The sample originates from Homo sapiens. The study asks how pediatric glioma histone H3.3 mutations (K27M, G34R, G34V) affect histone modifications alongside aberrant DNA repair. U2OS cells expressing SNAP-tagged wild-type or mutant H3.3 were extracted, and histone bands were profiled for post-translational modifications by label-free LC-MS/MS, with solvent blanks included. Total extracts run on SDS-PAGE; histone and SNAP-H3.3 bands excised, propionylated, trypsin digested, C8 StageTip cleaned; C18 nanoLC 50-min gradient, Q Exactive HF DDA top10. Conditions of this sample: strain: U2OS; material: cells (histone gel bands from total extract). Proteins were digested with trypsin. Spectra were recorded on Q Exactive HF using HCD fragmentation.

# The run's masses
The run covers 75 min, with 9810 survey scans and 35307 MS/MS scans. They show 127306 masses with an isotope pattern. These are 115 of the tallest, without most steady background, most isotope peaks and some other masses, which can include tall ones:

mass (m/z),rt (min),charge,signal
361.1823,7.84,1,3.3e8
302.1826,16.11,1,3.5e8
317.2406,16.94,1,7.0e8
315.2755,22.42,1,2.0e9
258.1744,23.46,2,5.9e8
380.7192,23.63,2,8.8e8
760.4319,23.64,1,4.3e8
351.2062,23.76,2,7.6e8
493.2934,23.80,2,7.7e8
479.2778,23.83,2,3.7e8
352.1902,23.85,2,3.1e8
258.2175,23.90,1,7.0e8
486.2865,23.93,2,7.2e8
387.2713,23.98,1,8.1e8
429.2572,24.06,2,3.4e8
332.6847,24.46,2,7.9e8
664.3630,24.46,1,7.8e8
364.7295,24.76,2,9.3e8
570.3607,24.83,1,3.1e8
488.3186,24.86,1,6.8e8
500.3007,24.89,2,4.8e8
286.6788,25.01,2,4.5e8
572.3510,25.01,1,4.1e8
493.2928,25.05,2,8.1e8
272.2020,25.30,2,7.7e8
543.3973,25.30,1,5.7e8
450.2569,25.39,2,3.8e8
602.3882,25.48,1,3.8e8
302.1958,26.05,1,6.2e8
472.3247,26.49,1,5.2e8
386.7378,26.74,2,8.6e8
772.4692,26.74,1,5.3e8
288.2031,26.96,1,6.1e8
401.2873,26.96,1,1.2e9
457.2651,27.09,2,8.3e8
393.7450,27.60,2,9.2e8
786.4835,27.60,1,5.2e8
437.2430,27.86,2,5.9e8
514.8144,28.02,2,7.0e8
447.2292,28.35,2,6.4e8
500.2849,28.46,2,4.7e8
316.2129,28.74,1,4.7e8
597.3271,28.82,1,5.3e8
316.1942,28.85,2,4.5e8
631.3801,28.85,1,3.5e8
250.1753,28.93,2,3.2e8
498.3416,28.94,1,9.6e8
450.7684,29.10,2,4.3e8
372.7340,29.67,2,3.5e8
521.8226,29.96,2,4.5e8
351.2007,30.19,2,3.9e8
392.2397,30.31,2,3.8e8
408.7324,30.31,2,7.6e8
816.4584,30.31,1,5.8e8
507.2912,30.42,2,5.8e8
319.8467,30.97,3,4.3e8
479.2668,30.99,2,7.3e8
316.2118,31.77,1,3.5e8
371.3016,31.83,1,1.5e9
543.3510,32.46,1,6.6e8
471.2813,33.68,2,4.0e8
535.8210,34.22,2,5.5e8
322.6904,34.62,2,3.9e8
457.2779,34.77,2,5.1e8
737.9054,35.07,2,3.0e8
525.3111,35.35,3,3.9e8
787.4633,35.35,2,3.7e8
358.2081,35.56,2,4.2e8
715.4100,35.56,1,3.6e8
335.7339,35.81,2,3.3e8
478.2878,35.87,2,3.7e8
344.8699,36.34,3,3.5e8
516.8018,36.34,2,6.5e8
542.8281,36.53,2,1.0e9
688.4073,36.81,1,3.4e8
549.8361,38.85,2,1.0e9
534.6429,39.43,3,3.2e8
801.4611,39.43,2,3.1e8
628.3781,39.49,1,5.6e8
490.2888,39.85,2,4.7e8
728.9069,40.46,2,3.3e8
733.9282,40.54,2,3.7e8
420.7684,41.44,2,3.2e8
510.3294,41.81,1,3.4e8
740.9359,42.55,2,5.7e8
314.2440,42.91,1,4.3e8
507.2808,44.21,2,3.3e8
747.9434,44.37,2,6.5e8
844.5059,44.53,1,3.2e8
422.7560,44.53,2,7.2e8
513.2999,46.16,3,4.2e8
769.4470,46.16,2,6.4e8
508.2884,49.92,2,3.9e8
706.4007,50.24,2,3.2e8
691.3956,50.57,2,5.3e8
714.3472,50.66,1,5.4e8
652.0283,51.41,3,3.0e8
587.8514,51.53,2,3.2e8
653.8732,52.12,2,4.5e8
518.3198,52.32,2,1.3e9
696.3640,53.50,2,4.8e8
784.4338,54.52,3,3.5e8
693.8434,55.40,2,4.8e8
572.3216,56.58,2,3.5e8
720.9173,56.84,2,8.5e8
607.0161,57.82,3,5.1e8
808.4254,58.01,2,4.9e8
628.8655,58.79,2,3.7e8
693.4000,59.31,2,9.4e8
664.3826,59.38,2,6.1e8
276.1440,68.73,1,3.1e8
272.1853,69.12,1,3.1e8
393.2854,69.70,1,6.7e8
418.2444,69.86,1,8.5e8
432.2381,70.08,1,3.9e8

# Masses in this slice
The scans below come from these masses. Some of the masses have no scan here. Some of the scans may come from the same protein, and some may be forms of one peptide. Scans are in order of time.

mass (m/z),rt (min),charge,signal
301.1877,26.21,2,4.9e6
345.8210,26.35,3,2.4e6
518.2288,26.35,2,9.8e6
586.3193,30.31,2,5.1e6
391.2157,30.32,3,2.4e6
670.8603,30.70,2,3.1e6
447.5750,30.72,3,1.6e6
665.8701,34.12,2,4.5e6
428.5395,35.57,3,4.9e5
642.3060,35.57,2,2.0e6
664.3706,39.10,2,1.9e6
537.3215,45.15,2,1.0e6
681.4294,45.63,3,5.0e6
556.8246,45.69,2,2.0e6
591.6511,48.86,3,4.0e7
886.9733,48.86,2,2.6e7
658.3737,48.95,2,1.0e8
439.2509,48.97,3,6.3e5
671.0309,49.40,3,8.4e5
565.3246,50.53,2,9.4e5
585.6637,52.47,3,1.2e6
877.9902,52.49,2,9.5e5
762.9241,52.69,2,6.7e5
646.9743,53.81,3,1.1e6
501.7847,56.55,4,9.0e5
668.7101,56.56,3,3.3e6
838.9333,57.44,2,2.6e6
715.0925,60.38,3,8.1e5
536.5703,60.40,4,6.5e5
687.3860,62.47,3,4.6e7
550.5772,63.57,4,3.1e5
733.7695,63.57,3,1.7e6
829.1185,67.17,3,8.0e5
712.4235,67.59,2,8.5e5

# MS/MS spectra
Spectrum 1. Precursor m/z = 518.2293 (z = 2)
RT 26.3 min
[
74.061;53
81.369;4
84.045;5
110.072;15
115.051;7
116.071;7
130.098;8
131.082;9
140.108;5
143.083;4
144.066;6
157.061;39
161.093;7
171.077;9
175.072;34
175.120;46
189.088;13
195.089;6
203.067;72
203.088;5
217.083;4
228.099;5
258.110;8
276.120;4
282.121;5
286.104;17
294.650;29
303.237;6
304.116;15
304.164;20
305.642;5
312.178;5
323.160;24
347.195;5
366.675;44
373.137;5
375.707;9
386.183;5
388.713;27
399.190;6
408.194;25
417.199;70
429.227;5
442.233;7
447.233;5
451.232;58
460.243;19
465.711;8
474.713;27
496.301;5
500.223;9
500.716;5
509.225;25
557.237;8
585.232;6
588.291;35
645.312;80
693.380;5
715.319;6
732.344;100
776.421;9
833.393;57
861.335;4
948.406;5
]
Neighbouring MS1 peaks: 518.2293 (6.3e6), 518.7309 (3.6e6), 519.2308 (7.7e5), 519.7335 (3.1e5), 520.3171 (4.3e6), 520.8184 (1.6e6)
Identified fragments: 175.120 -> y1, 304.164 -> y2, 451.232 -> y3, 588.291 -> y4, 294.650 -> y4²⁺, 645.312 -> y5, 323.160 -> y5²⁺, 732.344 -> y6, 366.675 -> y6²⁺, 833.393 -> y7, 417.199 -> y7²⁺, 474.713 -> y8²⁺, 203.067 -> b2, 304.116 -> b3, 585.232 -> b6, 861.335 -> b8, 715.319 -> y6-NH3, 408.194 -> y7-H2O²⁺, 465.711 -> y8-H2O²⁺, 286.104 -> b3-H2O, 373.137 -> b4-H2O, 175.072 -> a2, 276.120 -> a3, 557.237 -> a6, 509.225 -> precursor-H2O²⁺, 161.093 -> TS-CO internal, 171.077 -> TS-H2O internal, 189.088 -> TS internal, 195.089 -> GH internal, 217.083 -> DT internal, 282.121 -> SGH internal, 74.061 -> imm. T, 84.045 -> imm. E-H2O, 110.072 -> imm. H
Candidate: SDTSGHFER
Confidence in the match: almost certain, 99%
Source protein: Annexin A7 (ANXA7, P20073)

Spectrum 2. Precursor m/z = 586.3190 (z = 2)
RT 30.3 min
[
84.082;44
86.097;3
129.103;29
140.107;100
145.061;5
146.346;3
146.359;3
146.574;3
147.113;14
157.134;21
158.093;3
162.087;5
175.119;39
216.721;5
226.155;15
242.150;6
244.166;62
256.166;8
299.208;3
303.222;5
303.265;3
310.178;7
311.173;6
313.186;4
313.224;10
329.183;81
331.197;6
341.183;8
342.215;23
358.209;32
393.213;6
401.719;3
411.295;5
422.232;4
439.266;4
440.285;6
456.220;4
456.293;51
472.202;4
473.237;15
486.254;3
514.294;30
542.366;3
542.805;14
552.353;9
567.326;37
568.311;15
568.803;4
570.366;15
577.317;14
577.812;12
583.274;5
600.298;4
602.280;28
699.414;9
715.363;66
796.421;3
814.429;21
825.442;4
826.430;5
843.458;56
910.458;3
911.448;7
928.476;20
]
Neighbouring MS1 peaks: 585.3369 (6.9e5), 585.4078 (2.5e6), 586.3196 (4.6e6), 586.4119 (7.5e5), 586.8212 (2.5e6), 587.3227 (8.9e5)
Identified fragments: 147.113 -> y1, 244.166 -> y2, 358.209 -> y3, 473.237 -> y4, 602.280 -> y5, 715.363 -> y6, 843.458 -> y7, 422.232 -> y7²⁺, 514.294 -> y8²⁺, 542.805 -> y9²⁺, 145.061 -> b2, 329.183 -> b3, 570.366 -> b5, 814.429 -> b7, 928.476 -> b8, 129.103 -> y1-H2O, 226.155 -> y2-H2O, 341.183 -> y3-NH3, 825.442 -> y7-H2O, 826.430 -> y7-NH3, 311.173 -> b3-H2O, 439.266 -> b4-H2O, 552.353 -> b5-H2O, 796.421 -> b7-H2O, 910.458 -> b8-H2O, 911.448 -> b8-NH3, 542.366 -> a5, 577.317 -> precursor-H2O²⁺, 577.812 -> precursor-NH3²⁺, 242.150 -> GK(+56.03) internal, 313.224 -> K(+56.03)K internal, 472.202 -> LEDN internal, 486.254 -> KLED internal, 84.082 -> imm. K-NH3, 86.097 -> imm. L/I
Candidate: SGK(+56.03)KLEDNPK
Confidence in the match: highly likely, 90%
Source protein: Elongation factor 1-alpha 2 (EEF1A2, Q05639)

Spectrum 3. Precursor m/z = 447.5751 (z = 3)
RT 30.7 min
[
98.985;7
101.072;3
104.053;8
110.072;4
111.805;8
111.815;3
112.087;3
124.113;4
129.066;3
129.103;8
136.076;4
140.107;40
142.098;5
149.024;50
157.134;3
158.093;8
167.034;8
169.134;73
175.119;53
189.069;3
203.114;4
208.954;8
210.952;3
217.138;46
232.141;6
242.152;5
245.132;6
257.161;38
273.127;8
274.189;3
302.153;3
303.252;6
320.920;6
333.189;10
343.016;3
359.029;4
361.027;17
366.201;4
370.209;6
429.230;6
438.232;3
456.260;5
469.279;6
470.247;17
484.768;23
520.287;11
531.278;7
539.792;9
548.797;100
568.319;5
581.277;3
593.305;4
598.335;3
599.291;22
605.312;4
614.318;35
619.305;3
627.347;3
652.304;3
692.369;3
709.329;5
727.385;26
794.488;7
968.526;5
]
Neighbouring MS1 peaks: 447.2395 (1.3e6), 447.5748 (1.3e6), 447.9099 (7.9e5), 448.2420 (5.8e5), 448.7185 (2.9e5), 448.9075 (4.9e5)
Identified fragments: 175.119 -> y1, 232.141 -> y2, 333.189 -> y3, 470.247 -> y4, 599.291 -> y5, 727.385 -> y6, 456.260 -> y7²⁺, 968.526 -> y8, 484.768 -> y8²⁺, 520.287 -> y9²⁺, 548.797 -> y10²⁺, 366.201 -> y10³⁺, 614.318 -> y11²⁺, 245.132 -> b2, 302.153 -> b3, 158.093 -> y1-NH3, 581.277 -> y5-H2O, 539.792 -> y10-H2O²⁺, 605.312 -> y11-H2O²⁺, 217.138 -> a2, 101.072 -> GA-CO internal, 129.066 -> GA internal, 189.069 -> MG internal, 242.152 -> GK(+56.03) internal, 370.209 -> GAGK(+56.03) internal, 104.053 -> imm. M, 110.072 -> imm. H, 112.087 -> imm. R-NH3
Candidate: LMGAGK(+56.03)KEHTGR
Confidence in the match: highly likely, 90%
Source protein: Small acidic protein (SMAP, O00193)

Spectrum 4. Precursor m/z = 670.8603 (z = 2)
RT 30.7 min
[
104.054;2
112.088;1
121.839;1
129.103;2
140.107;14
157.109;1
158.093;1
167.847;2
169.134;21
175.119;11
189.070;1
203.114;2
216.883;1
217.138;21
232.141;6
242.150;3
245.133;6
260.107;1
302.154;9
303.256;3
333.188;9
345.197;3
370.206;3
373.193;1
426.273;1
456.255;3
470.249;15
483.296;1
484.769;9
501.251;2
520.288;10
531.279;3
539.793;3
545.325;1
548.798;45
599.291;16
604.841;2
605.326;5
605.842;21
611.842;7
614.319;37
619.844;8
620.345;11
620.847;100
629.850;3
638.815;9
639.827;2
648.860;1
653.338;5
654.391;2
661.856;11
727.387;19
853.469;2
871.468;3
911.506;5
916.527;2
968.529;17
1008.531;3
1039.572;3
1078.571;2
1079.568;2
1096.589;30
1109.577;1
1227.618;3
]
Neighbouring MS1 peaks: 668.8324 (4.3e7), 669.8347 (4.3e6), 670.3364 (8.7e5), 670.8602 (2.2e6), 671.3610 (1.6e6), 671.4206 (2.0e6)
Same neutral mass as scan 3, at another charge and at about the same time. The peaks in common include that scan's y5, y6, y7²⁺, y8, y8²⁺, y9²⁺, y10²⁺ and y11²⁺.
Identified fragments: 175.119 -> y1, 232.141 -> y2, 333.188 -> y3, 470.249 -> y4, 599.291 -> y5, 727.387 -> y6, 911.506 -> y7, 456.255 -> y7²⁺, 968.529 -> y8, 484.769 -> y8²⁺, 1039.572 -> y9, 520.288 -> y9²⁺, 1096.589 -> y10, 548.798 -> y10²⁺, 614.319 -> y11²⁺, 245.133 -> b2, 302.154 -> b3, 373.193 -> b4, 871.468 -> b8, 1008.531 -> b9, 1109.577 -> b10, 157.109 -> y1-H2O, 158.093 -> y1-NH3, 1078.571 -> y10-H2O, 1079.568 -> y10-NH3, 539.793 -> y10-H2O²⁺, 853.469 -> b8-H2O, 217.138 -> a2, 345.197 -> a4, 661.856 -> precursor-H2O²⁺, 189.070 -> MG internal, 242.150 -> GK(+56.03) internal, 260.107 -> MGA internal, 370.206 -> GAGK(+56.03) internal, 104.054 -> imm. M, 112.088 -> imm. R-NH3
Candidate: LMGAGK(+56.03)KEHTGR
Confidence in the match: highly likely, 90%
Source protein: Small acidic protein (SMAP, O00193)

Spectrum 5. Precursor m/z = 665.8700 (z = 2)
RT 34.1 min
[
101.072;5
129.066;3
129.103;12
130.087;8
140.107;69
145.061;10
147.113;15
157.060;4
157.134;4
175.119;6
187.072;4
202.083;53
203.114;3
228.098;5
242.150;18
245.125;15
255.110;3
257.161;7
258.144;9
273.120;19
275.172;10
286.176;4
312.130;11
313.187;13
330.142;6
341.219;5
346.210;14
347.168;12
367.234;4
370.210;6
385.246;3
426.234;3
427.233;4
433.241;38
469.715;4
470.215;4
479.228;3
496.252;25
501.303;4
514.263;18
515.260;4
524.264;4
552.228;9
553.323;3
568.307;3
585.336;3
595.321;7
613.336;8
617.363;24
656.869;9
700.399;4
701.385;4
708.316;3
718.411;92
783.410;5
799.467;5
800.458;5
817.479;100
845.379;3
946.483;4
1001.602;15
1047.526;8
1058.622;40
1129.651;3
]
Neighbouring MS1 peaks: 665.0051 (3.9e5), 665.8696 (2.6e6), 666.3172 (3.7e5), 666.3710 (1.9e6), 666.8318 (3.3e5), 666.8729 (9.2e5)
Identified fragments: 147.113 -> y1, 275.172 -> y2, 346.210 -> y3, 433.241 -> y4, 617.363 -> y5, 718.411 -> y6, 817.479 -> y7, 1001.602 -> y8, 501.303 -> y8²⁺, 1058.622 -> y9, 1129.651 -> y10, 145.061 -> b2, 202.083 -> b3, 273.120 -> b4, 330.142 -> b5, 514.263 -> b6, 613.336 -> b7, 129.103 -> y1-H2O, 130.087 -> y1-NH3, 257.161 -> y2-H2O, 258.144 -> y2-NH3, 700.399 -> y6-H2O, 701.385 -> y6-NH3, 799.467 -> y7-H2O, 800.458 -> y7-NH3, 585.336 -> y11-NH3²⁺, 255.110 -> b4-H2O, 312.130 -> b5-H2O, 496.252 -> b6-H2O, 595.321 -> b7-H2O, 245.125 -> a4, 656.869 -> precursor-H2O²⁺, 129.066 -> GA internal, 242.150 -> GK(+56.03) internal, 286.176 -> TK(+56.03) internal, 313.187 -> AGK(+56.03) internal, 341.219 -> GK(+56.03)V internal, 367.234 -> K(+56.03)VT-H2O internal, 370.210 -> GAGK(+56.03) internal, 385.246 -> K(+56.03)VT internal, 101.072 -> imm. Q
Candidate: SGGAGK(+56.03)VTK(+56.03)SAQK
Confidence in the match: highly likely, 90%
Source protein: Elongation factor 1-alpha 2 (EEF1A2, Q05639)

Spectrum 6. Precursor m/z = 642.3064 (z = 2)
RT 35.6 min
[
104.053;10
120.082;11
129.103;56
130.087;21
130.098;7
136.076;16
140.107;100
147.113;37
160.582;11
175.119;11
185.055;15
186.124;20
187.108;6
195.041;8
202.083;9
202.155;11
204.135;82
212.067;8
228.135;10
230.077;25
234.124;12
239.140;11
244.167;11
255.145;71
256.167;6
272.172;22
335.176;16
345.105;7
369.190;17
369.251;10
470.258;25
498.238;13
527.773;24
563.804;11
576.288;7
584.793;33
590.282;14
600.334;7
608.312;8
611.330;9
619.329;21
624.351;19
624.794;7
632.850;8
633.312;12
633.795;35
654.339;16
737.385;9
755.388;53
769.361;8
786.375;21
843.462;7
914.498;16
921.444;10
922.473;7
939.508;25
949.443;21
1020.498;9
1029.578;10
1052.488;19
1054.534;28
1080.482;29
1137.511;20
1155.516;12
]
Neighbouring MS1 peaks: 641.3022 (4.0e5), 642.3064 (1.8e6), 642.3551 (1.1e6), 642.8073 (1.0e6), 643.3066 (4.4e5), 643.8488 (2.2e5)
Identified fragments: 147.113 -> y1, 204.135 -> y2, 335.176 -> y3, 498.238 -> y4, 654.339 -> y5, 755.388 -> y6, 939.508 -> y7, 470.258 -> y7²⁺, 1054.534 -> y8, 527.773 -> y8²⁺, 584.793 -> y9²⁺, 230.077 -> b2, 345.105 -> b3, 786.375 -> b6, 949.443 -> b7, 1080.482 -> b8, 1137.511 -> b9, 129.103 -> y1-H2O, 130.087 -> y1-NH3, 186.124 -> y2-H2O, 187.108 -> y2-NH3, 737.385 -> y6-H2O, 369.190 -> y6-H2O²⁺, 922.473 -> y7-NH3, 576.288 -> y9-NH3²⁺, 212.067 -> b2-H2O, 202.083 -> a2, 921.444 -> a7, 1052.488 -> a8, 633.795 -> precursor-NH3²⁺, 104.053 -> imm. M, 136.076 -> imm. Y
Candidate: DNDK(+56.03)TRYMGK
Confidence in the match: highly likely, 90%
Source protein: Alpha-enolase (ENO1, P06733)

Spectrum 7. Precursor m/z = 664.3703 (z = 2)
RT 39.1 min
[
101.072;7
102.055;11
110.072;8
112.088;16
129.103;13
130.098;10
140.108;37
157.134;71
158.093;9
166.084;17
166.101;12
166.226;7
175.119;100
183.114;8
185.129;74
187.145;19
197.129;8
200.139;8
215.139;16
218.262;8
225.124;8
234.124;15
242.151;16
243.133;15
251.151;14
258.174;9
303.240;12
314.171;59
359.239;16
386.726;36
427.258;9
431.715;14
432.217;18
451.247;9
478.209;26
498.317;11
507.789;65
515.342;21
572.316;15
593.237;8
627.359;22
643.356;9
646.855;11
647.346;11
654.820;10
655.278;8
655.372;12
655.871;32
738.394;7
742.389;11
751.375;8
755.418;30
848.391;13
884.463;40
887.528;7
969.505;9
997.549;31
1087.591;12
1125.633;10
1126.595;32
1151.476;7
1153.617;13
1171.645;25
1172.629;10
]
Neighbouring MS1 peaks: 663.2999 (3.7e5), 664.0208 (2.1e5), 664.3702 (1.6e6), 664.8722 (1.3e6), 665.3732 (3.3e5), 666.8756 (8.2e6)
Identified fragments: 175.119 -> y1, 359.239 -> y2, 515.342 -> y3, 386.726 -> y5²⁺, 451.247 -> y6²⁺, 507.789 -> y7²⁺, 572.316 -> y8²⁺, 185.129 -> b2, 314.171 -> b3, 427.258 -> b4, 969.505 -> b8, 1153.617 -> b9, 158.093 -> y1-NH3, 498.317 -> y3-NH3, 627.359 -> y4-NH3, 755.418 -> y5-NH3, 884.463 -> y6-NH3, 997.549 -> y7-NH3, 1126.595 -> y8-NH3, 157.134 -> a2, 1125.633 -> a9, 655.372 -> precursor-H2O²⁺, 215.139 -> LE-CO internal, 225.124 -> LE-H2O internal, 243.133 -> LE internal, 101.072 -> imm. Q, 102.055 -> imm. E, 112.088 -> imm. R-NH3
Candidate: ALELEQERK(+56.03)R
Confidence in the match: highly likely, 90%
Source protein: Moesin (MSN, P26038)

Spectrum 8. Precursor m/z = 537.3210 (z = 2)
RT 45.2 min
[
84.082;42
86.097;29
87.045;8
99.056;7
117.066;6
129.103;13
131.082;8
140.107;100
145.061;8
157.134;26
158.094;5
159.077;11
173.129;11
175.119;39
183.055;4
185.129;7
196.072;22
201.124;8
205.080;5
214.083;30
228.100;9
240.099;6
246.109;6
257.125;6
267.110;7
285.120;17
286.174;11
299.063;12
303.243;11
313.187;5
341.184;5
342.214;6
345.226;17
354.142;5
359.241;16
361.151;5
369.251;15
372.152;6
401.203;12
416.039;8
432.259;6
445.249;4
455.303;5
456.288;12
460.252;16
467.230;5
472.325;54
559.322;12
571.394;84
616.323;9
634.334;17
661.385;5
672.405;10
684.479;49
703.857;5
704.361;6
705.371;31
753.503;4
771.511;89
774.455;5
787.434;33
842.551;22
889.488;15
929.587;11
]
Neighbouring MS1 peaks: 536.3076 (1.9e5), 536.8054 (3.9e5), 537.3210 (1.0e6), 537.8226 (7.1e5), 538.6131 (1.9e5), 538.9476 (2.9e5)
Identified fragments: 175.119 -> y1, 359.241 -> y2, 472.325 -> y3, 571.394 -> y4, 684.479 -> y5, 771.511 -> y6, 842.551 -> y7, 929.587 -> y8, 145.061 -> b2, 158.094 -> y1-NH3, 342.214 -> y2-NH3, 455.303 -> y3-NH3, 753.503 -> y6-H2O, 456.288 -> y8-H2O²⁺, 214.083 -> b3-H2O, 285.120 -> b4-H2O, 372.152 -> b5-H2O, 117.066 -> a2, 131.082 -> SA-CO internal, 159.077 -> SA internal, 173.129 -> SL-CO internal, 201.124 -> SL internal, 228.100 -> SSA-H2O internal, 246.109 -> SSA internal, 86.097 -> imm. L/I
Candidate: GSSASLVLK(+56.03)R
Confidence in the match: highly likely, 90%
Source protein: Solute carrier family 25 member 3 (SLC25A3, Q00325)

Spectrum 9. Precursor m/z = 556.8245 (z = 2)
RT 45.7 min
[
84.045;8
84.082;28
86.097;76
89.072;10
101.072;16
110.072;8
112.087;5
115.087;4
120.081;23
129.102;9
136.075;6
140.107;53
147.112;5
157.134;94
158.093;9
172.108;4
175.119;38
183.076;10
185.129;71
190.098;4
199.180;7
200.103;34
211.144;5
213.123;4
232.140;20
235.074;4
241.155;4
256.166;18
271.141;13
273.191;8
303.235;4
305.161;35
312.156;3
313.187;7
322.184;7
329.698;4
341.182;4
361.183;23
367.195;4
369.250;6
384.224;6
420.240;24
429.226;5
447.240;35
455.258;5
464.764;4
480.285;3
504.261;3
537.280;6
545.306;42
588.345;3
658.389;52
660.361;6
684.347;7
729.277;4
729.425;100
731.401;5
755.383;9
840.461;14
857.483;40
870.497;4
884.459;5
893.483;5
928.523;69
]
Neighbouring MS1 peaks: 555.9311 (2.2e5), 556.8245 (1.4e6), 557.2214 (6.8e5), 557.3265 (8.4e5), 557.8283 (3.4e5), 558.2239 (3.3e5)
Identified fragments: 175.119 -> y1, 232.140 -> y2, 361.183 -> y3, 545.306 -> y4, 658.389 -> y5, 329.698 -> y5²⁺, 729.425 -> y6, 857.483 -> y7, 928.523 -> y8, 464.764 -> y8²⁺, 185.129 -> b2, 256.166 -> b3, 384.224 -> b4, 455.258 -> b5, 158.093 -> y1-NH3, 840.461 -> y7-NH3, 420.240 -> y7-H2O²⁺, 367.195 -> b4-NH3, 157.134 -> a2, 172.108 -> AQ-CO internal, 200.103 -> AQ internal, 271.141 -> AQA internal, 313.187 -> LAQ internal, 369.250 -> ALK(+56.03) internal, 84.045 -> imm. E-H2O, 86.097 -> imm. L/I, 101.072 -> imm. Q, 112.087 -> imm. R-NH3
Candidate: ALAQALK(+56.03)EGR
Confidence in the match: highly likely, 90%
Source protein: C-terminal-binding protein 1 (CTBP1, Q13363) (or a close relative)

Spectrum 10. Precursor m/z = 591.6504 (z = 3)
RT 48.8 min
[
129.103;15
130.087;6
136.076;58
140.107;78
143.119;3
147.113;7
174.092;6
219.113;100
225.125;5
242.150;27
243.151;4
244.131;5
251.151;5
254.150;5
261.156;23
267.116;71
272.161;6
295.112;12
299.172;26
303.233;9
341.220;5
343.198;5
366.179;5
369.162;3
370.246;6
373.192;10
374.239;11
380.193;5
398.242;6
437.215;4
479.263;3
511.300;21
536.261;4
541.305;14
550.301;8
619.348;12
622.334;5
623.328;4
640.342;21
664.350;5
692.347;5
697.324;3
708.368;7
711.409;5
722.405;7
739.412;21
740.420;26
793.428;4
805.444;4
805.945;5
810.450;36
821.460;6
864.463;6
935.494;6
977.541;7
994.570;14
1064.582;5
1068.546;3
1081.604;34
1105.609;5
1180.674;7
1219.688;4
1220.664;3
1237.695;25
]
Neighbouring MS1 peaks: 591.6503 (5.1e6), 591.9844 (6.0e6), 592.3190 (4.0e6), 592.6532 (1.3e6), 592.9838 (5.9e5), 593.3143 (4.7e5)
Identified fragments: 147.113 -> y1, 261.156 -> y2, 374.239 -> y3, 511.300 -> y4, 640.342 -> y5, 739.412 -> y6, 810.450 -> y7, 994.570 -> y8, 1081.604 -> y9, 541.305 -> y9²⁺, 1180.674 -> y10, 1237.695 -> y11, 619.348 -> y11²⁺, 711.409 -> y12²⁺, 805.444 -> y14²⁺, 295.112 -> b2, 692.347 -> b6, 129.103 -> y1-H2O, 130.087 -> y1-NH3, 244.131 -> y2-NH3, 622.334 -> y5-H2O, 793.428 -> y7-NH3, 977.541 -> y8-NH3, 1064.582 -> y9-NH3, 1219.688 -> y11-H2O, 1220.664 -> y11-NH3, 267.116 -> a2, 664.350 -> a6, 242.150 -> GK(+56.03) internal, 251.151 -> HI internal, 254.150 -> SK(+56.03)-H2O internal, 272.161 -> SK(+56.03) internal, 299.172 -> GK(+56.03)G internal, 341.220 -> K(+56.03)GV internal, 343.198 -> SK(+56.03)A internal, 366.179 -> VEH internal, 373.192 -> MGK(+56.03) internal, 380.193 -> EHI internal, 398.242 -> GK(+56.03)GV internal, 437.215 -> AVEH internal, 479.263 -> VEHI internal, 136.076 -> imm. Y, 805.945 -> y14²⁺ 13C
Candidate: YMGK(+56.03)GVSK(+56.03)AVEHINK
Confidence in the match: highly likely, 90%
Source protein: Alpha-enolase (ENO1, P06733)

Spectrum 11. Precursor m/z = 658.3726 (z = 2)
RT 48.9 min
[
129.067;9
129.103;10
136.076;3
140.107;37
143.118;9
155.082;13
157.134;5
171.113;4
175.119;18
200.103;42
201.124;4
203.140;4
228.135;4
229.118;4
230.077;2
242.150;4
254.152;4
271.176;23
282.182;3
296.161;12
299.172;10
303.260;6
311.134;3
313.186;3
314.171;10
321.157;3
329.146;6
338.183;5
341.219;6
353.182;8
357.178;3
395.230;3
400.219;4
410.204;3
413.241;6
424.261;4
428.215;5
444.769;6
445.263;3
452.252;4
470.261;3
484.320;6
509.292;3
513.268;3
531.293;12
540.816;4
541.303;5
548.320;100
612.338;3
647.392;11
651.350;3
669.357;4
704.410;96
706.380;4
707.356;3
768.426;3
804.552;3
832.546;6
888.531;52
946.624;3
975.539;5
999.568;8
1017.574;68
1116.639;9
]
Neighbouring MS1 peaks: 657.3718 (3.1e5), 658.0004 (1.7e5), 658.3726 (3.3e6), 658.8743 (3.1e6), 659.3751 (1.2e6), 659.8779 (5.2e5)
Identified fragments: 175.119 -> y1, 338.183 -> y2, 548.320 -> y4, 647.392 -> y5, 704.410 -> y6, 888.531 -> y7, 444.769 -> y7²⁺, 1017.574 -> y8, 509.292 -> y8²⁺, 1116.639 -> y9, 129.067 -> b2, 200.103 -> b3, 299.172 -> b4, 428.215 -> b5, 612.338 -> b6, 669.357 -> b7, 768.426 -> b8, 321.157 -> y2-NH3, 531.293 -> y4-NH3, 999.568 -> y8-H2O, 410.204 -> b5-H2O, 651.350 -> b7-H2O, 271.176 -> a4, 400.219 -> a5, 143.118 -> AV-CO internal, 171.113 -> AV internal, 201.124 -> VE-CO internal, 228.135 -> GAV internal, 229.118 -> VE internal, 242.150 -> K(+56.03)G internal, 254.152 -> GVP internal, 296.161 -> EK(+56.03)-H2O internal, 314.171 -> EK(+56.03) internal, 341.219 -> K(+56.03)GV internal, 357.178 -> GAVE internal, 395.230 -> VEK(+56.03)-H2O internal, 413.241 -> VEK(+56.03) internal, 470.261 -> VEK(+56.03)G internal, 136.076 -> imm. Y
Candidate: AGAVEK(+56.03)GVPLYR
Confidence in the match: highly likely, 90%
Source protein: Alpha-enolase (ENO1, P06733)

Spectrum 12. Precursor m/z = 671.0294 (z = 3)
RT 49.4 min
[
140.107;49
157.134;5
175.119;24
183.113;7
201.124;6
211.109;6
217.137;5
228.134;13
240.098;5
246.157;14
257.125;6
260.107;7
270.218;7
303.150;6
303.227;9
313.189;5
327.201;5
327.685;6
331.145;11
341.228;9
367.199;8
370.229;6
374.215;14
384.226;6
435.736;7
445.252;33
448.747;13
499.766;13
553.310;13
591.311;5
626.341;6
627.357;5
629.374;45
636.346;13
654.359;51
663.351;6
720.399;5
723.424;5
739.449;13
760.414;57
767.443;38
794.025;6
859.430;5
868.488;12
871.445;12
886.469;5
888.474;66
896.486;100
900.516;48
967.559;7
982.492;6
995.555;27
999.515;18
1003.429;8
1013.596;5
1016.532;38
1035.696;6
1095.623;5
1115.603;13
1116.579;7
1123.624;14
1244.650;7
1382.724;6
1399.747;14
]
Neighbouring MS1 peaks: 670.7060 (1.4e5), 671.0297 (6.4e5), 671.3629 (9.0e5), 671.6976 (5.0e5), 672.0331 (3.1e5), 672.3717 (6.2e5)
Identified fragments: 175.119 -> y1, 246.157 -> y2, 374.215 -> y3, 445.252 -> y4, 629.374 -> y5, 760.414 -> y6, 888.474 -> y7, 1016.532 -> y8, 1115.603 -> y9, 1244.650 -> y10, 341.228 -> b2, 553.310 -> b4, 654.359 -> b5, 327.685 -> b5²⁺, 767.443 -> b6, 384.226 -> b6²⁺, 896.486 -> b7, 448.747 -> b7²⁺, 995.555 -> b8, 626.341 -> b10²⁺, 1382.724 -> b11, 871.445 -> y7-NH3, 999.515 -> y8-NH3, 636.346 -> b5-H2O, 739.449 -> a6, 868.488 -> a7, 967.559 -> a8, 228.134 -> VQ internal, 257.125 -> QQ internal, 260.107 -> QM internal
Candidate: RK(+56.03)PDTIEVQQMK(+56.03)AQAR
Confidence in the match: highly likely, 90%
Source protein: Moesin (MSN, P26038) (or a close relative)

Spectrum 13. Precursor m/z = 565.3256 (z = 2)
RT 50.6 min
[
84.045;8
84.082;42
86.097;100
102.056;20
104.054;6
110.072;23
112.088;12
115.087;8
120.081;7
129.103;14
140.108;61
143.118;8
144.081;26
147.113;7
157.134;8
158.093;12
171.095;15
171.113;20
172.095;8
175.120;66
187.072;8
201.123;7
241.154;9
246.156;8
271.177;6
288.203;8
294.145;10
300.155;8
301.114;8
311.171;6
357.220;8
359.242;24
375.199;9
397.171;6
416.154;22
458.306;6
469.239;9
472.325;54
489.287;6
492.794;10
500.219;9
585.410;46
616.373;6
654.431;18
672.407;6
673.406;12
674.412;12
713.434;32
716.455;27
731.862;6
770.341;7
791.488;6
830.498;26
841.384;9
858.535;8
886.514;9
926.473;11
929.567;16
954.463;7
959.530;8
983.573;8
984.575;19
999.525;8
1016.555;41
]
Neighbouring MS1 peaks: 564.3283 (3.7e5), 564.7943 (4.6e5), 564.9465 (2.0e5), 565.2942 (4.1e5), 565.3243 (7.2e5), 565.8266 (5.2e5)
Identified fragments: 175.120 -> y1, 359.242 -> y2, 472.325 -> y3, 585.410 -> y4, 716.455 -> y5, 830.498 -> y6, 959.530 -> y7, 1016.555 -> y8, 171.113 -> b2, 300.155 -> b3, 158.093 -> y1-NH3, 999.525 -> y8-NH3, 397.171 -> b4-NH3, 143.118 -> a2, 187.072 -> GE internal, 301.114 -> GEN internal, 84.045 -> imm. E-H2O, 86.097 -> imm. L/I, 102.056 -> imm. E, 104.054 -> imm. M, 112.088 -> imm. R-NH3
Candidate: LGENMILK(+56.03)R
Confidence in the match: highly likely, 90%
Source protein: Elongation factor Ts, mitochondrial (TSFM, P43897)

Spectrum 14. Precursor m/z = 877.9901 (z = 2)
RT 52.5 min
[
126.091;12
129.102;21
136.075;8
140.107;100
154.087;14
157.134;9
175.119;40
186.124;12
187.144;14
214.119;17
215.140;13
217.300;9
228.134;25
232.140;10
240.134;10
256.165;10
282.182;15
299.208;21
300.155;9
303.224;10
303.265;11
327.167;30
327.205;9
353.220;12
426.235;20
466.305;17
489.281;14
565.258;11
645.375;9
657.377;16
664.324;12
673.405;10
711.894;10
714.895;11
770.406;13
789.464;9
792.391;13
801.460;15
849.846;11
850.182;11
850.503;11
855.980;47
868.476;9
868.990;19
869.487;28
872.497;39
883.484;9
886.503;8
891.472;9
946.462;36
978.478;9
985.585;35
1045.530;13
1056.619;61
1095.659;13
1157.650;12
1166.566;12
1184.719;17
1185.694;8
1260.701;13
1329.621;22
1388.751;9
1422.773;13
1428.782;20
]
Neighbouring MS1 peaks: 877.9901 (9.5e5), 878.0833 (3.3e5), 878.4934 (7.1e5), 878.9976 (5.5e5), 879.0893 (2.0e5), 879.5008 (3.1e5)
Identified fragments: 175.119 -> y1, 232.140 -> y2, 489.281 -> y4, 673.405 -> y6, 801.460 -> y7, 872.497 -> y8, 985.585 -> y9, 1056.619 -> y10, 1184.719 -> y11, 657.377 -> y12²⁺, 1428.782 -> y13, 714.895 -> y13²⁺, 228.134 -> b3, 327.205 -> b4, 770.406 -> b8, 883.484 -> b9, 299.208 -> a4, 868.990 -> precursor-H2O²⁺, 869.487 -> precursor-NH3²⁺, 256.165 -> ALA internal
Candidate: GGLVDEKALAQALKEGR
Confidence in the match: almost certain, 99%
Source protein: C-terminal-binding protein 1 (CTBP1, Q13363) (or a close relative)

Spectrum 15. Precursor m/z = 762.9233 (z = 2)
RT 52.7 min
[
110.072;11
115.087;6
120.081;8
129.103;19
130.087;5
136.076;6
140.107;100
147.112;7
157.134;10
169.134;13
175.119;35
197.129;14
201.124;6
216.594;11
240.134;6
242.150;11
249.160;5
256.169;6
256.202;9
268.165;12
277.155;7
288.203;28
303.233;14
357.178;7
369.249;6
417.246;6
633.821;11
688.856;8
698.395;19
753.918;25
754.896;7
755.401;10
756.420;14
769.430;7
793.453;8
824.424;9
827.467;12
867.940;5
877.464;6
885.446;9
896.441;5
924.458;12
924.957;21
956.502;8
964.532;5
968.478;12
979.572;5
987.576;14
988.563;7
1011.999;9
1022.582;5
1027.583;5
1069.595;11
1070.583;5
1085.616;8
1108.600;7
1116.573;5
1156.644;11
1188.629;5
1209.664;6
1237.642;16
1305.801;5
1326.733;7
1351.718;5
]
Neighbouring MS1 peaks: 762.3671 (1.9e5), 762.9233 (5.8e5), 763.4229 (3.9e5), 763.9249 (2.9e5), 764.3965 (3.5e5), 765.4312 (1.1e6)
Identified fragments: 175.119 -> y1, 288.203 -> y2, 417.246 -> y3, 756.420 -> y6, 827.467 -> y7, 956.502 -> y8, 1069.595 -> y9, 698.395 -> b6, 769.430 -> b7, 979.572 -> b9, 1108.600 -> b10, 1237.642 -> b11, 201.124 -> a2, 753.918 -> precursor-H2O²⁺
Candidate: EVARLEAPLEELR
Confidence in the match: almost certain, 99%
Source protein: 26S proteasome non-ATPase regulatory subunit 5 (PSMD5, Q16401)

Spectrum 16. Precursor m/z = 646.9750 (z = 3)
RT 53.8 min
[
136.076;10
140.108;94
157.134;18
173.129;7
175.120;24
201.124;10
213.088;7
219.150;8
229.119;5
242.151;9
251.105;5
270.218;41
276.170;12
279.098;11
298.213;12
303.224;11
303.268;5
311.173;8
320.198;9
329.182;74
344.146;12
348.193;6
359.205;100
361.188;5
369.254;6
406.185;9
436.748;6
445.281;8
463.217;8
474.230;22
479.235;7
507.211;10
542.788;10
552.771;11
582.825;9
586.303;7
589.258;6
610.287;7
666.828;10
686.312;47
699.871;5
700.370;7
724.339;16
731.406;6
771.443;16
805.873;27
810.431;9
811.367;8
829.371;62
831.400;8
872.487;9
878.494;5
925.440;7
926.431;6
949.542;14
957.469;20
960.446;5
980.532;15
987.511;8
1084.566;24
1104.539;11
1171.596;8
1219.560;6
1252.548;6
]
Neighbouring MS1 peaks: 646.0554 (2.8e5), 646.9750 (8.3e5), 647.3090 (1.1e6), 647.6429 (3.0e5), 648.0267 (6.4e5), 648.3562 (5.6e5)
Identified fragments: 175.120 -> y1, 359.205 -> y3, 474.230 -> y4, 589.258 -> y5, 686.312 -> y6, 957.469 -> y8, 479.235 -> y8²⁺, 1104.539 -> y9, 552.771 -> y9²⁺, 1219.560 -> y10, 610.287 -> y10²⁺, 666.828 -> y11²⁺, 724.339 -> y12²⁺, 805.873 -> y13²⁺, 926.431 -> y15²⁺, 329.182 -> b3, 311.173 -> b3-H2O, 201.124 -> DL-CO internal, 213.088 -> PD internal, 229.119 -> DL internal, 242.151 -> GK(+56.03) internal, 251.105 -> YD-CO internal, 279.098 -> YD internal, 320.198 -> K(+56.03)Y-CO internal, 344.146 -> DLD internal, 348.193 -> K(+56.03)Y internal, 463.217 -> K(+56.03)YD internal, 507.211 -> YDLD internal, 136.076 -> imm. Y
Candidate: SGK(+56.03)YDLDFK(+56.03)SPDDPSR
Confidence in the match: highly likely, 90%
Source protein: Alpha-enolase (ENO1, P06733)

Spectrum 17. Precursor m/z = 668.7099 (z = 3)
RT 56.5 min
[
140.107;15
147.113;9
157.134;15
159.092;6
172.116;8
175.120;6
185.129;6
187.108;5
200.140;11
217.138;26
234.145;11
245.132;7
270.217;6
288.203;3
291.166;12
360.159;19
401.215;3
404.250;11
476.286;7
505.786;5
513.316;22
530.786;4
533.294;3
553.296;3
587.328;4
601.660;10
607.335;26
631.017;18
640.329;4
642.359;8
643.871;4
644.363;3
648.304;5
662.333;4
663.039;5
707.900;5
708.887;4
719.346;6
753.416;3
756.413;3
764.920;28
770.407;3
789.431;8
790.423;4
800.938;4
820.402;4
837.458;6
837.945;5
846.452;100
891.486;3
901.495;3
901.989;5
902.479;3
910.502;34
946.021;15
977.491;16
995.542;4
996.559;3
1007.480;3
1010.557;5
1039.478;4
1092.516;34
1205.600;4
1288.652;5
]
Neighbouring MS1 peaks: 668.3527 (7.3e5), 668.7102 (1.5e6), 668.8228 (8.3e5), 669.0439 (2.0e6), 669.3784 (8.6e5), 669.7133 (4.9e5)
Identified fragments: 147.113 -> y1, 234.145 -> y2, 291.166 -> y3, 404.250 -> y4, 533.294 -> y5, 662.333 -> y6, 530.786 -> y9²⁺, 587.328 -> y10²⁺, 643.871 -> y11²⁺, 707.900 -> y12²⁺, 764.920 -> y13²⁺, 846.452 -> y14²⁺, 910.502 -> y15²⁺, 607.335 -> y15³⁺, 946.021 -> y16²⁺, 631.017 -> y16³⁺, 185.129 -> b2, 476.286 -> b4, 800.938 -> b13²⁺, 756.413 -> y13-NH3²⁺, 837.945 -> y14-NH3²⁺, 901.495 -> y15-H2O²⁺, 901.989 -> y15-NH3²⁺, 157.134 -> a2, 663.039 -> precursor-NH3³⁺, 200.140 -> AK internal
Candidate: LAKYNQLLRIEEELGSK
Confidence in the match: almost certain, 99%
Source protein: Alpha-enolase (ENO1, P06733)

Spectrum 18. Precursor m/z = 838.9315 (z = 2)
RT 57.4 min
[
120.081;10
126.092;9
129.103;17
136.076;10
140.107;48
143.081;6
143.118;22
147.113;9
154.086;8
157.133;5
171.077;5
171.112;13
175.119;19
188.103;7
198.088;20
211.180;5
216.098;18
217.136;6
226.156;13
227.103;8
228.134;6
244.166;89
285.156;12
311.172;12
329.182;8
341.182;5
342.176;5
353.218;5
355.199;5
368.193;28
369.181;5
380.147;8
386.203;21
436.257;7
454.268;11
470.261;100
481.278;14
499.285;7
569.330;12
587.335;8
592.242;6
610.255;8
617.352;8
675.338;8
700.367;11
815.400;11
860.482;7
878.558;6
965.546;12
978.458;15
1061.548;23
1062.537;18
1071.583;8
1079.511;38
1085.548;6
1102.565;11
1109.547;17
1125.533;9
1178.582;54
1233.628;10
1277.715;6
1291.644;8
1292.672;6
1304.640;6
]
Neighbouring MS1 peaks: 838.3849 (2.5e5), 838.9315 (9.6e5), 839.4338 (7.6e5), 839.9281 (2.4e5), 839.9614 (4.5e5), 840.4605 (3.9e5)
Identified fragments: 147.113 -> y1, 244.166 -> y2, 470.261 -> y4, 569.330 -> y5, 700.367 -> y6, 815.400 -> y7, 978.458 -> y8, 1079.511 -> y9, 1178.582 -> y10, 1291.644 -> y11, 171.112 -> b2, 285.156 -> b3, 386.203 -> b4, 499.285 -> b5, 1304.640 -> b12, 129.103 -> y1-H2O, 226.156 -> y2-H2O, 355.199 -> y3-H2O, 368.193 -> b4-H2O, 369.181 -> b4-NH3, 481.278 -> b5-H2O, 143.118 -> a2, 188.103 -> NT-CO internal, 198.088 -> NT-H2O internal, 216.098 -> NT internal, 227.103 -> PE internal, 228.134 -> IN internal, 311.172 -> INT-H2O internal, 329.182 -> INT internal, 380.147 -> TYD internal, 136.076 -> imm. Y
Candidate: GINTLVTYDMVPEPK
Confidence in the match: almost certain, 99%
Source protein: Cytochrome c oxidase subunit 5A, mitochondrial (COX5A, P20674)

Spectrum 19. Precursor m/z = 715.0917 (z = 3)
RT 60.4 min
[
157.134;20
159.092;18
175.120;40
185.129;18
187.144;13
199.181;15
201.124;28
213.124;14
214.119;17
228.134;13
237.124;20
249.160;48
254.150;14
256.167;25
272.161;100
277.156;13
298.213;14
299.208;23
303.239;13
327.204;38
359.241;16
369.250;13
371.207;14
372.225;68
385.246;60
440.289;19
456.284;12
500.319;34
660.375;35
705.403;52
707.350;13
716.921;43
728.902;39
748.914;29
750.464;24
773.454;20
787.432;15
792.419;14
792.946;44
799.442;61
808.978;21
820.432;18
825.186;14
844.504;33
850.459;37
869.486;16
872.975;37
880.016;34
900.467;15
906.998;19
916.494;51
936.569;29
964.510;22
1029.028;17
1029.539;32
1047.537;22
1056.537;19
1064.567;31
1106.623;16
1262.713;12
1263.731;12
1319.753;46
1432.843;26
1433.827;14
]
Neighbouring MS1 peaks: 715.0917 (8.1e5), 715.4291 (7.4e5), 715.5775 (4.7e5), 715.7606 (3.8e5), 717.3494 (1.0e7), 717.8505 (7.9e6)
Identified fragments: 372.225 -> y4, 500.319 -> y5, 750.464 -> y7, 1106.623 -> y10, 1262.713 -> y12, 1319.753 -> y13, 660.375 -> y13²⁺, 1432.843 -> y14, 716.921 -> y14²⁺, 773.454 -> y15²⁺, 808.978 -> y16²⁺, 844.504 -> y17²⁺, 880.016 -> y18²⁺, 936.569 -> y19²⁺, 272.161 -> b2, 385.246 -> b3, 456.284 -> b4, 201.124 -> y2-NH3, 254.150 -> b2-H2O, 214.119 -> AAA internal, 228.134 -> LGG internal, 256.167 -> LAA internal, 298.213 -> AIL internal, 327.204 -> LAAA internal, 369.250 -> K(+56.03)LA internal, 440.289 -> K(+56.03)LAA internal
Candidate: SK(+56.03)LAAAILGGVDQIHIKPGAK
Confidence in the match: highly likely, 90%
Source protein: rRNA 2'-O-methyltransferase fibrillarin (FBL, P22087)

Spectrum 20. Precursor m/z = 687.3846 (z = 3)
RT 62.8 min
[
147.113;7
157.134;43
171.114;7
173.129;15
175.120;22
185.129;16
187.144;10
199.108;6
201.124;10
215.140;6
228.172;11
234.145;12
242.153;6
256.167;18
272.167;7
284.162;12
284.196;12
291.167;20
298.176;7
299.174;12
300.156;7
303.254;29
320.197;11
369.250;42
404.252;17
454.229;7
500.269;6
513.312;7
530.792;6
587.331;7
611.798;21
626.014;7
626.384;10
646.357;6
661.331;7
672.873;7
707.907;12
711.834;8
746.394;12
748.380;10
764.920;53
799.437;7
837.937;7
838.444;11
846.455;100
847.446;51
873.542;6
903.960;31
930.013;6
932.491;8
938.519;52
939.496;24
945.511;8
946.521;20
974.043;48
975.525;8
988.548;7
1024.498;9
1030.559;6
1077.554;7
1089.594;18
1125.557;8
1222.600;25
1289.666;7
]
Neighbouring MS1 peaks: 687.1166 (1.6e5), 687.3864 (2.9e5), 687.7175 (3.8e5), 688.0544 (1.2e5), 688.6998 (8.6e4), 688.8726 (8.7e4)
Compared with scan 17, this peptide measures about 56.02 Da heavier. Recurring here: scan 17's y2, y3, y4, y9²⁺, y10²⁺, y12²⁺, y13²⁺ and y14²⁺. Shifted by that mass, divided by the ion's charge: scan 17's y15²⁺ to 938.519, y15³⁺ to 626.014, y16²⁺ to 974.043.
Identified fragments: 147.113 -> y1, 234.145 -> y2, 291.167 -> y3, 404.252 -> y4, 530.792 -> y9²⁺, 587.331 -> y10²⁺, 707.907 -> y12²⁺, 764.920 -> y13²⁺, 846.455 -> y14²⁺, 938.519 -> y15²⁺, 626.014 -> y15³⁺, 974.043 -> y16²⁺, 185.129 -> b2, 369.250 -> b3, 646.357 -> b5, 837.937 -> y14-NH3²⁺, 930.013 -> y15-NH3²⁺, 626.384 -> b10-H2O²⁺, 157.134 -> a2, 171.114 -> LG internal, 228.172 -> AK(+56.03)-CO internal, 242.153 -> QL internal, 256.167 -> AK(+56.03) internal, 300.156 -> ELG internal, 838.444 -> y14-NH3²⁺ 13C
Candidate: LAK(+56.03)YNQLLRIEEELGSK
Confidence in the match: highly likely, 90%
Source protein: Alpha-enolase (ENO1, P06733)

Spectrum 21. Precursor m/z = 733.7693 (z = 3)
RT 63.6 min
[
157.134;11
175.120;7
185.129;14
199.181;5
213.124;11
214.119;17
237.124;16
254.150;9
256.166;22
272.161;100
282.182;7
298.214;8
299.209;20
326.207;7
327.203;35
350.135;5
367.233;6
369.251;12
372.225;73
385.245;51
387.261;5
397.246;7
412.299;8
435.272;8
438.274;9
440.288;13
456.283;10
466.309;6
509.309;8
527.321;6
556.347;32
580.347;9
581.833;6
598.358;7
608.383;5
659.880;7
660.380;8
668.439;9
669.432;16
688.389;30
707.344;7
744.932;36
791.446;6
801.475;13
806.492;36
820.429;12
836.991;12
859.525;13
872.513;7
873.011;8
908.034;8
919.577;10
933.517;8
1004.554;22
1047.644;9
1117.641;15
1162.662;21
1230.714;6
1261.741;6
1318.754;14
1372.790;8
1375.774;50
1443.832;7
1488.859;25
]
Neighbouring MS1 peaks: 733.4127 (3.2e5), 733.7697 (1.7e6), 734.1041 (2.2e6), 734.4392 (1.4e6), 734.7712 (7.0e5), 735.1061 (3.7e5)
Relative to scan 19, this peptide measures about 56.03 Da heavier. Shared peaks include scan 19's b2, b3, b4 and y4. Shifted by that mass: scan 19's y5 to 556.347, y7 to 806.492, y10 to 1162.662, y12 to 1318.754, y13 to 1375.774.
Identified fragments: 372.225 -> y4, 556.347 -> y5, 669.432 -> y6, 806.492 -> y7, 919.577 -> y8, 1047.644 -> y9, 1162.662 -> y10, 581.833 -> y10²⁺, 1261.741 -> y11, 1318.754 -> y12, 659.880 -> y12²⁺, 1375.774 -> y13, 688.389 -> y13²⁺, 1488.859 -> y14, 744.932 -> y14²⁺, 801.475 -> y15²⁺, 836.991 -> y16²⁺, 872.513 -> y17²⁺, 908.034 -> y18²⁺, 272.161 -> b2, 385.245 -> b3, 456.283 -> b4, 527.321 -> b5, 598.358 -> b6, 254.150 -> b2-H2O, 367.233 -> b3-H2O, 438.274 -> b4-H2O, 509.309 -> b5-H2O, 580.347 -> b6-H2O, 157.134 -> LA-CO internal, 185.129 -> LA internal, 214.119 -> AAA internal, 256.166 -> LAA internal, 282.182 -> K(+56.03)P internal, 298.214 -> K(+56.03)L internal, 327.203 -> LAAA internal, 369.251 -> K(+56.03)LA internal, 435.272 -> HIK(+56.03) internal, 440.288 -> K(+56.03)LAA internal, 660.380 -> y12²⁺ 13C, 873.011 -> y17²⁺ 13C
Candidate: SK(+56.03)LAAAILGGVDQIHIK(+56.03)PGAK
Confidence in the match: highly likely, 90%
Source protein: rRNA 2'-O-methyltransferase fibrillarin (FBL, P22087)

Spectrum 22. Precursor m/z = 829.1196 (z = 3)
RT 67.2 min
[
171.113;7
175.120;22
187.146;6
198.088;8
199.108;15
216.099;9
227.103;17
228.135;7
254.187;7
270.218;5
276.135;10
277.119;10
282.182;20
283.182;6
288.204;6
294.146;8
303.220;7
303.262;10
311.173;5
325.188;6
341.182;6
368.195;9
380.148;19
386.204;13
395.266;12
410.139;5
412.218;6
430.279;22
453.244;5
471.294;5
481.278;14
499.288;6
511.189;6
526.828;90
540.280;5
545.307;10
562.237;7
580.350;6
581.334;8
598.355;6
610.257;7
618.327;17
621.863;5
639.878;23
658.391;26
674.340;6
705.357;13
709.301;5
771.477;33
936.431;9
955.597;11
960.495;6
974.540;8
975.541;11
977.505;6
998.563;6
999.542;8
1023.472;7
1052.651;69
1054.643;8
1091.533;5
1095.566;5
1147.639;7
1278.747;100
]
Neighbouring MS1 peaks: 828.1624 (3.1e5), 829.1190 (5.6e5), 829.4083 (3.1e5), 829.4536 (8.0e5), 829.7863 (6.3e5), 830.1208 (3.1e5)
Compared with scan 18, the neutral mass is about 808.49 Da heavier. The peaks in common include that scan's b2, b4 and b5. Moved by the same mass: scan 18's y1 to 955.597 (y8 here), y2 to 1052.651 (y9 here), y4 to 1278.747 (y11 here).
Identified fragments: 175.120 -> y1, 288.204 -> y2, 430.279 -> y4, 545.307 -> y5, 658.391 -> y6, 771.477 -> y7, 955.597 -> y8, 1052.651 -> y9, 526.828 -> y9²⁺, 1278.747 -> y11, 639.878 -> y11²⁺, 171.113 -> b2, 386.204 -> b4, 499.288 -> b5, 598.355 -> b6, 977.505 -> b9, 368.195 -> b4-H2O, 481.278 -> b5-H2O, 580.350 -> b6-H2O, 581.334 -> b6-NH3, 471.294 -> a5, 198.088 -> NT-H2O internal, 199.108 -> PE-CO internal, 216.099 -> NT internal, 227.103 -> PE internal, 228.135 -> IN internal, 254.187 -> PK(+56.03)-CO internal, 282.182 -> PK(+56.03) internal, 380.148 -> TYD internal, 395.266 -> PK(+56.03)I internal, 410.139 -> YDM internal, 511.189 -> TYDM internal
Candidate: GINTLVTYDMVPEPK(+56.03)IIDAALR
Confidence in the match: highly likely, 90%
Source protein: Cytochrome c oxidase subunit 5A, mitochondrial (COX5A, P20674)

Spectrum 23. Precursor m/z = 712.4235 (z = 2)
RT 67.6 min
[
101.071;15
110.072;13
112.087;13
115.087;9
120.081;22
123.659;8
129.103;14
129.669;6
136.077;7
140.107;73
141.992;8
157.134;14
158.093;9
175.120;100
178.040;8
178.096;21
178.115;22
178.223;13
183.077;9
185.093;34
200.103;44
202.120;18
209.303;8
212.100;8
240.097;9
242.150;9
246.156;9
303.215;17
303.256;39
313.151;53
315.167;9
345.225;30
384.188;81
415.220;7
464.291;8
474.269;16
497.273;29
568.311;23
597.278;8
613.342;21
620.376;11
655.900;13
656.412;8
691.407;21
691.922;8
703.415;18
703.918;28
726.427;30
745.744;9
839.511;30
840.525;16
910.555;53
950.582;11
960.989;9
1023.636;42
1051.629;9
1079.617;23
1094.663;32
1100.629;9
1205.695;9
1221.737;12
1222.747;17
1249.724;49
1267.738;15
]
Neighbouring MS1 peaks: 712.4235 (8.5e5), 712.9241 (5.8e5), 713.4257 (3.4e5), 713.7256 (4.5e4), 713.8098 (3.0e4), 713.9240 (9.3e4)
Identified fragments: 175.120 -> y1, 246.156 -> y2, 345.225 -> y3, 474.269 -> y4, 464.291 -> y8²⁺, 620.376 -> y11²⁺, 655.900 -> y12²⁺, 185.093 -> b2, 313.151 -> b3, 384.188 -> b4, 497.273 -> b5, 568.311 -> b6, 950.582 -> b9, 1079.617 -> b10, 1249.724 -> b12, 158.093 -> y1-NH3, 613.342 -> y5-NH3, 726.427 -> y6-NH3, 839.511 -> y7-NH3, 910.555 -> y8-NH3, 1023.636 -> y9-NH3, 1094.663 -> y10-NH3, 1221.737 -> y11-H2O, 1051.629 -> a10, 703.415 -> precursor-H2O²⁺, 703.918 -> precursor-NH3²⁺, 200.103 -> AQ internal, 101.071 -> imm. Q, 112.087 -> imm. R-NH3, 1222.747 -> y11-H2O 13C
Candidate: (+42.01)-AAQALALLREVAR
Confidence in the match: almost certain, 99%
Source protein: 26S proteasome non-ATPase regulatory subunit 5 (PSMD5, Q16401)

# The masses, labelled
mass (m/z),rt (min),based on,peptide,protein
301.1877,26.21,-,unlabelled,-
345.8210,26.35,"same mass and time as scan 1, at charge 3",SDTSGHFER,ANXA7
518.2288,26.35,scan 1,SDTSGHFER,ANXA7
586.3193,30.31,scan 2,SGK(+56.03)KLEDNPK,EEF1A2
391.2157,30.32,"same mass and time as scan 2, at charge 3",SGK(+56.03)KLEDNPK,EEF1A2
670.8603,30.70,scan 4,LMGAGK(+56.03)KEHTGR,SMAP
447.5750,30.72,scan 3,LMGAGK(+56.03)KEHTGR,SMAP
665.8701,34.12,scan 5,SGGAGK(+56.03)VTK(+56.03)SAQK,EEF1A2
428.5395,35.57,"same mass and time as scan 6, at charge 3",DNDK(+56.03)TRYMGK,ENO1
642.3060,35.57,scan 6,DNDK(+56.03)TRYMGK,ENO1
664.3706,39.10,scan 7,ALELEQERK(+56.03)R,MSN
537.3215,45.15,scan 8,GSSASLVLK(+56.03)R,SLC25A3
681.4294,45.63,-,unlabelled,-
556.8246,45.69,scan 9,ALAQALK(+56.03)EGR,CTBP1 (or a close relative)
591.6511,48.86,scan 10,YMGK(+56.03)GVSK(+56.03)AVEHINK,ENO1
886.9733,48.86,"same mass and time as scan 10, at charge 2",YMGK(+56.03)GVSK(+56.03)AVEHINK,ENO1
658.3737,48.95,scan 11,AGAVEK(+56.03)GVPLYR,ENO1
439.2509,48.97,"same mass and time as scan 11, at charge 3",AGAVEK(+56.03)GVPLYR,ENO1
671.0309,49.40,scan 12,RK(+56.03)PDTIEVQQMK(+56.03)AQAR,MSN (or a close relative)
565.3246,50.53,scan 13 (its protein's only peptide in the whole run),LGENMILK(+56.03)R,TSFM (rests on one peptide)
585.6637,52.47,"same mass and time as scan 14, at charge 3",GGLVDEKALAQALKEGR,CTBP1 (or a close relative)
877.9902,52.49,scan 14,GGLVDEKALAQALKEGR,CTBP1 (or a close relative)
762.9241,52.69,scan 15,EVARLEAPLEELR,PSMD5
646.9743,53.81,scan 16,SGK(+56.03)YDLDFK(+56.03)SPDDPSR,ENO1
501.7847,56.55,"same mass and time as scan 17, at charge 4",LAKYNQLLRIEEELGSK,ENO1
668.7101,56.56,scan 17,LAKYNQLLRIEEELGSK,ENO1
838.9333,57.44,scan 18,GINTLVTYDMVPEPK,COX5A
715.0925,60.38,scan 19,SK(+56.03)LAAAILGGVDQIHIKPGAK,FBL
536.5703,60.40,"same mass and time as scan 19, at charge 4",SK(+56.03)LAAAILGGVDQIHIKPGAK,FBL
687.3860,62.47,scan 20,LAK(+56.03)YNQLLRIEEELGSK,ENO1
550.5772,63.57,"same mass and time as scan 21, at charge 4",SK(+56.03)LAAAILGGVDQIHIK(+56.03)PGAK,FBL
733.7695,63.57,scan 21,SK(+56.03)LAAAILGGVDQIHIK(+56.03)PGAK,FBL
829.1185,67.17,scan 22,GINTLVTYDMVPEPK(+56.03)IIDAALR,COX5A
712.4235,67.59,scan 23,(+42.01)-AAQALALLREVAR,PSMD5

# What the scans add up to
- Scans 2 and 5: 2 peptides of Elongation factor 1-alpha 2 (EEF1A2, Q05639). These scans cover residues 383-392 and 445-457 of its 463 residues.
- Scans 6, 10, 11, 16, 17 and 20: 5 peptides of Alpha-enolase (ENO1, P06733). These scans cover residues 51-71, 121-132, 254-269 and 404-420 of its 434 residues.
- Scans 7 and 12: 2 peptides of Moesin (MSN, P26038). These scans cover residues 295-310 and 372-381 of its 577 residues. 1 of the peptides could also come from a close relative.
- Scans 9 and 14: 2 peptides of C-terminal-binding protein 1 (CTBP1, Q13363). These scans cover residues 267-283 of its 440 residues. Each could also come from a close relative.
- Scans 15 and 23: 2 peptides of 26S proteasome non-ATPase regulatory subunit 5 (PSMD5, Q16401). These scans cover residues 2-23 of its 504 residues.
- Scans 18 and 22: 2 peptides of Cytochrome c oxidase subunit 5A, mitochondrial (COX5A, P20674). These scans cover residues 73-94 of its 150 residues.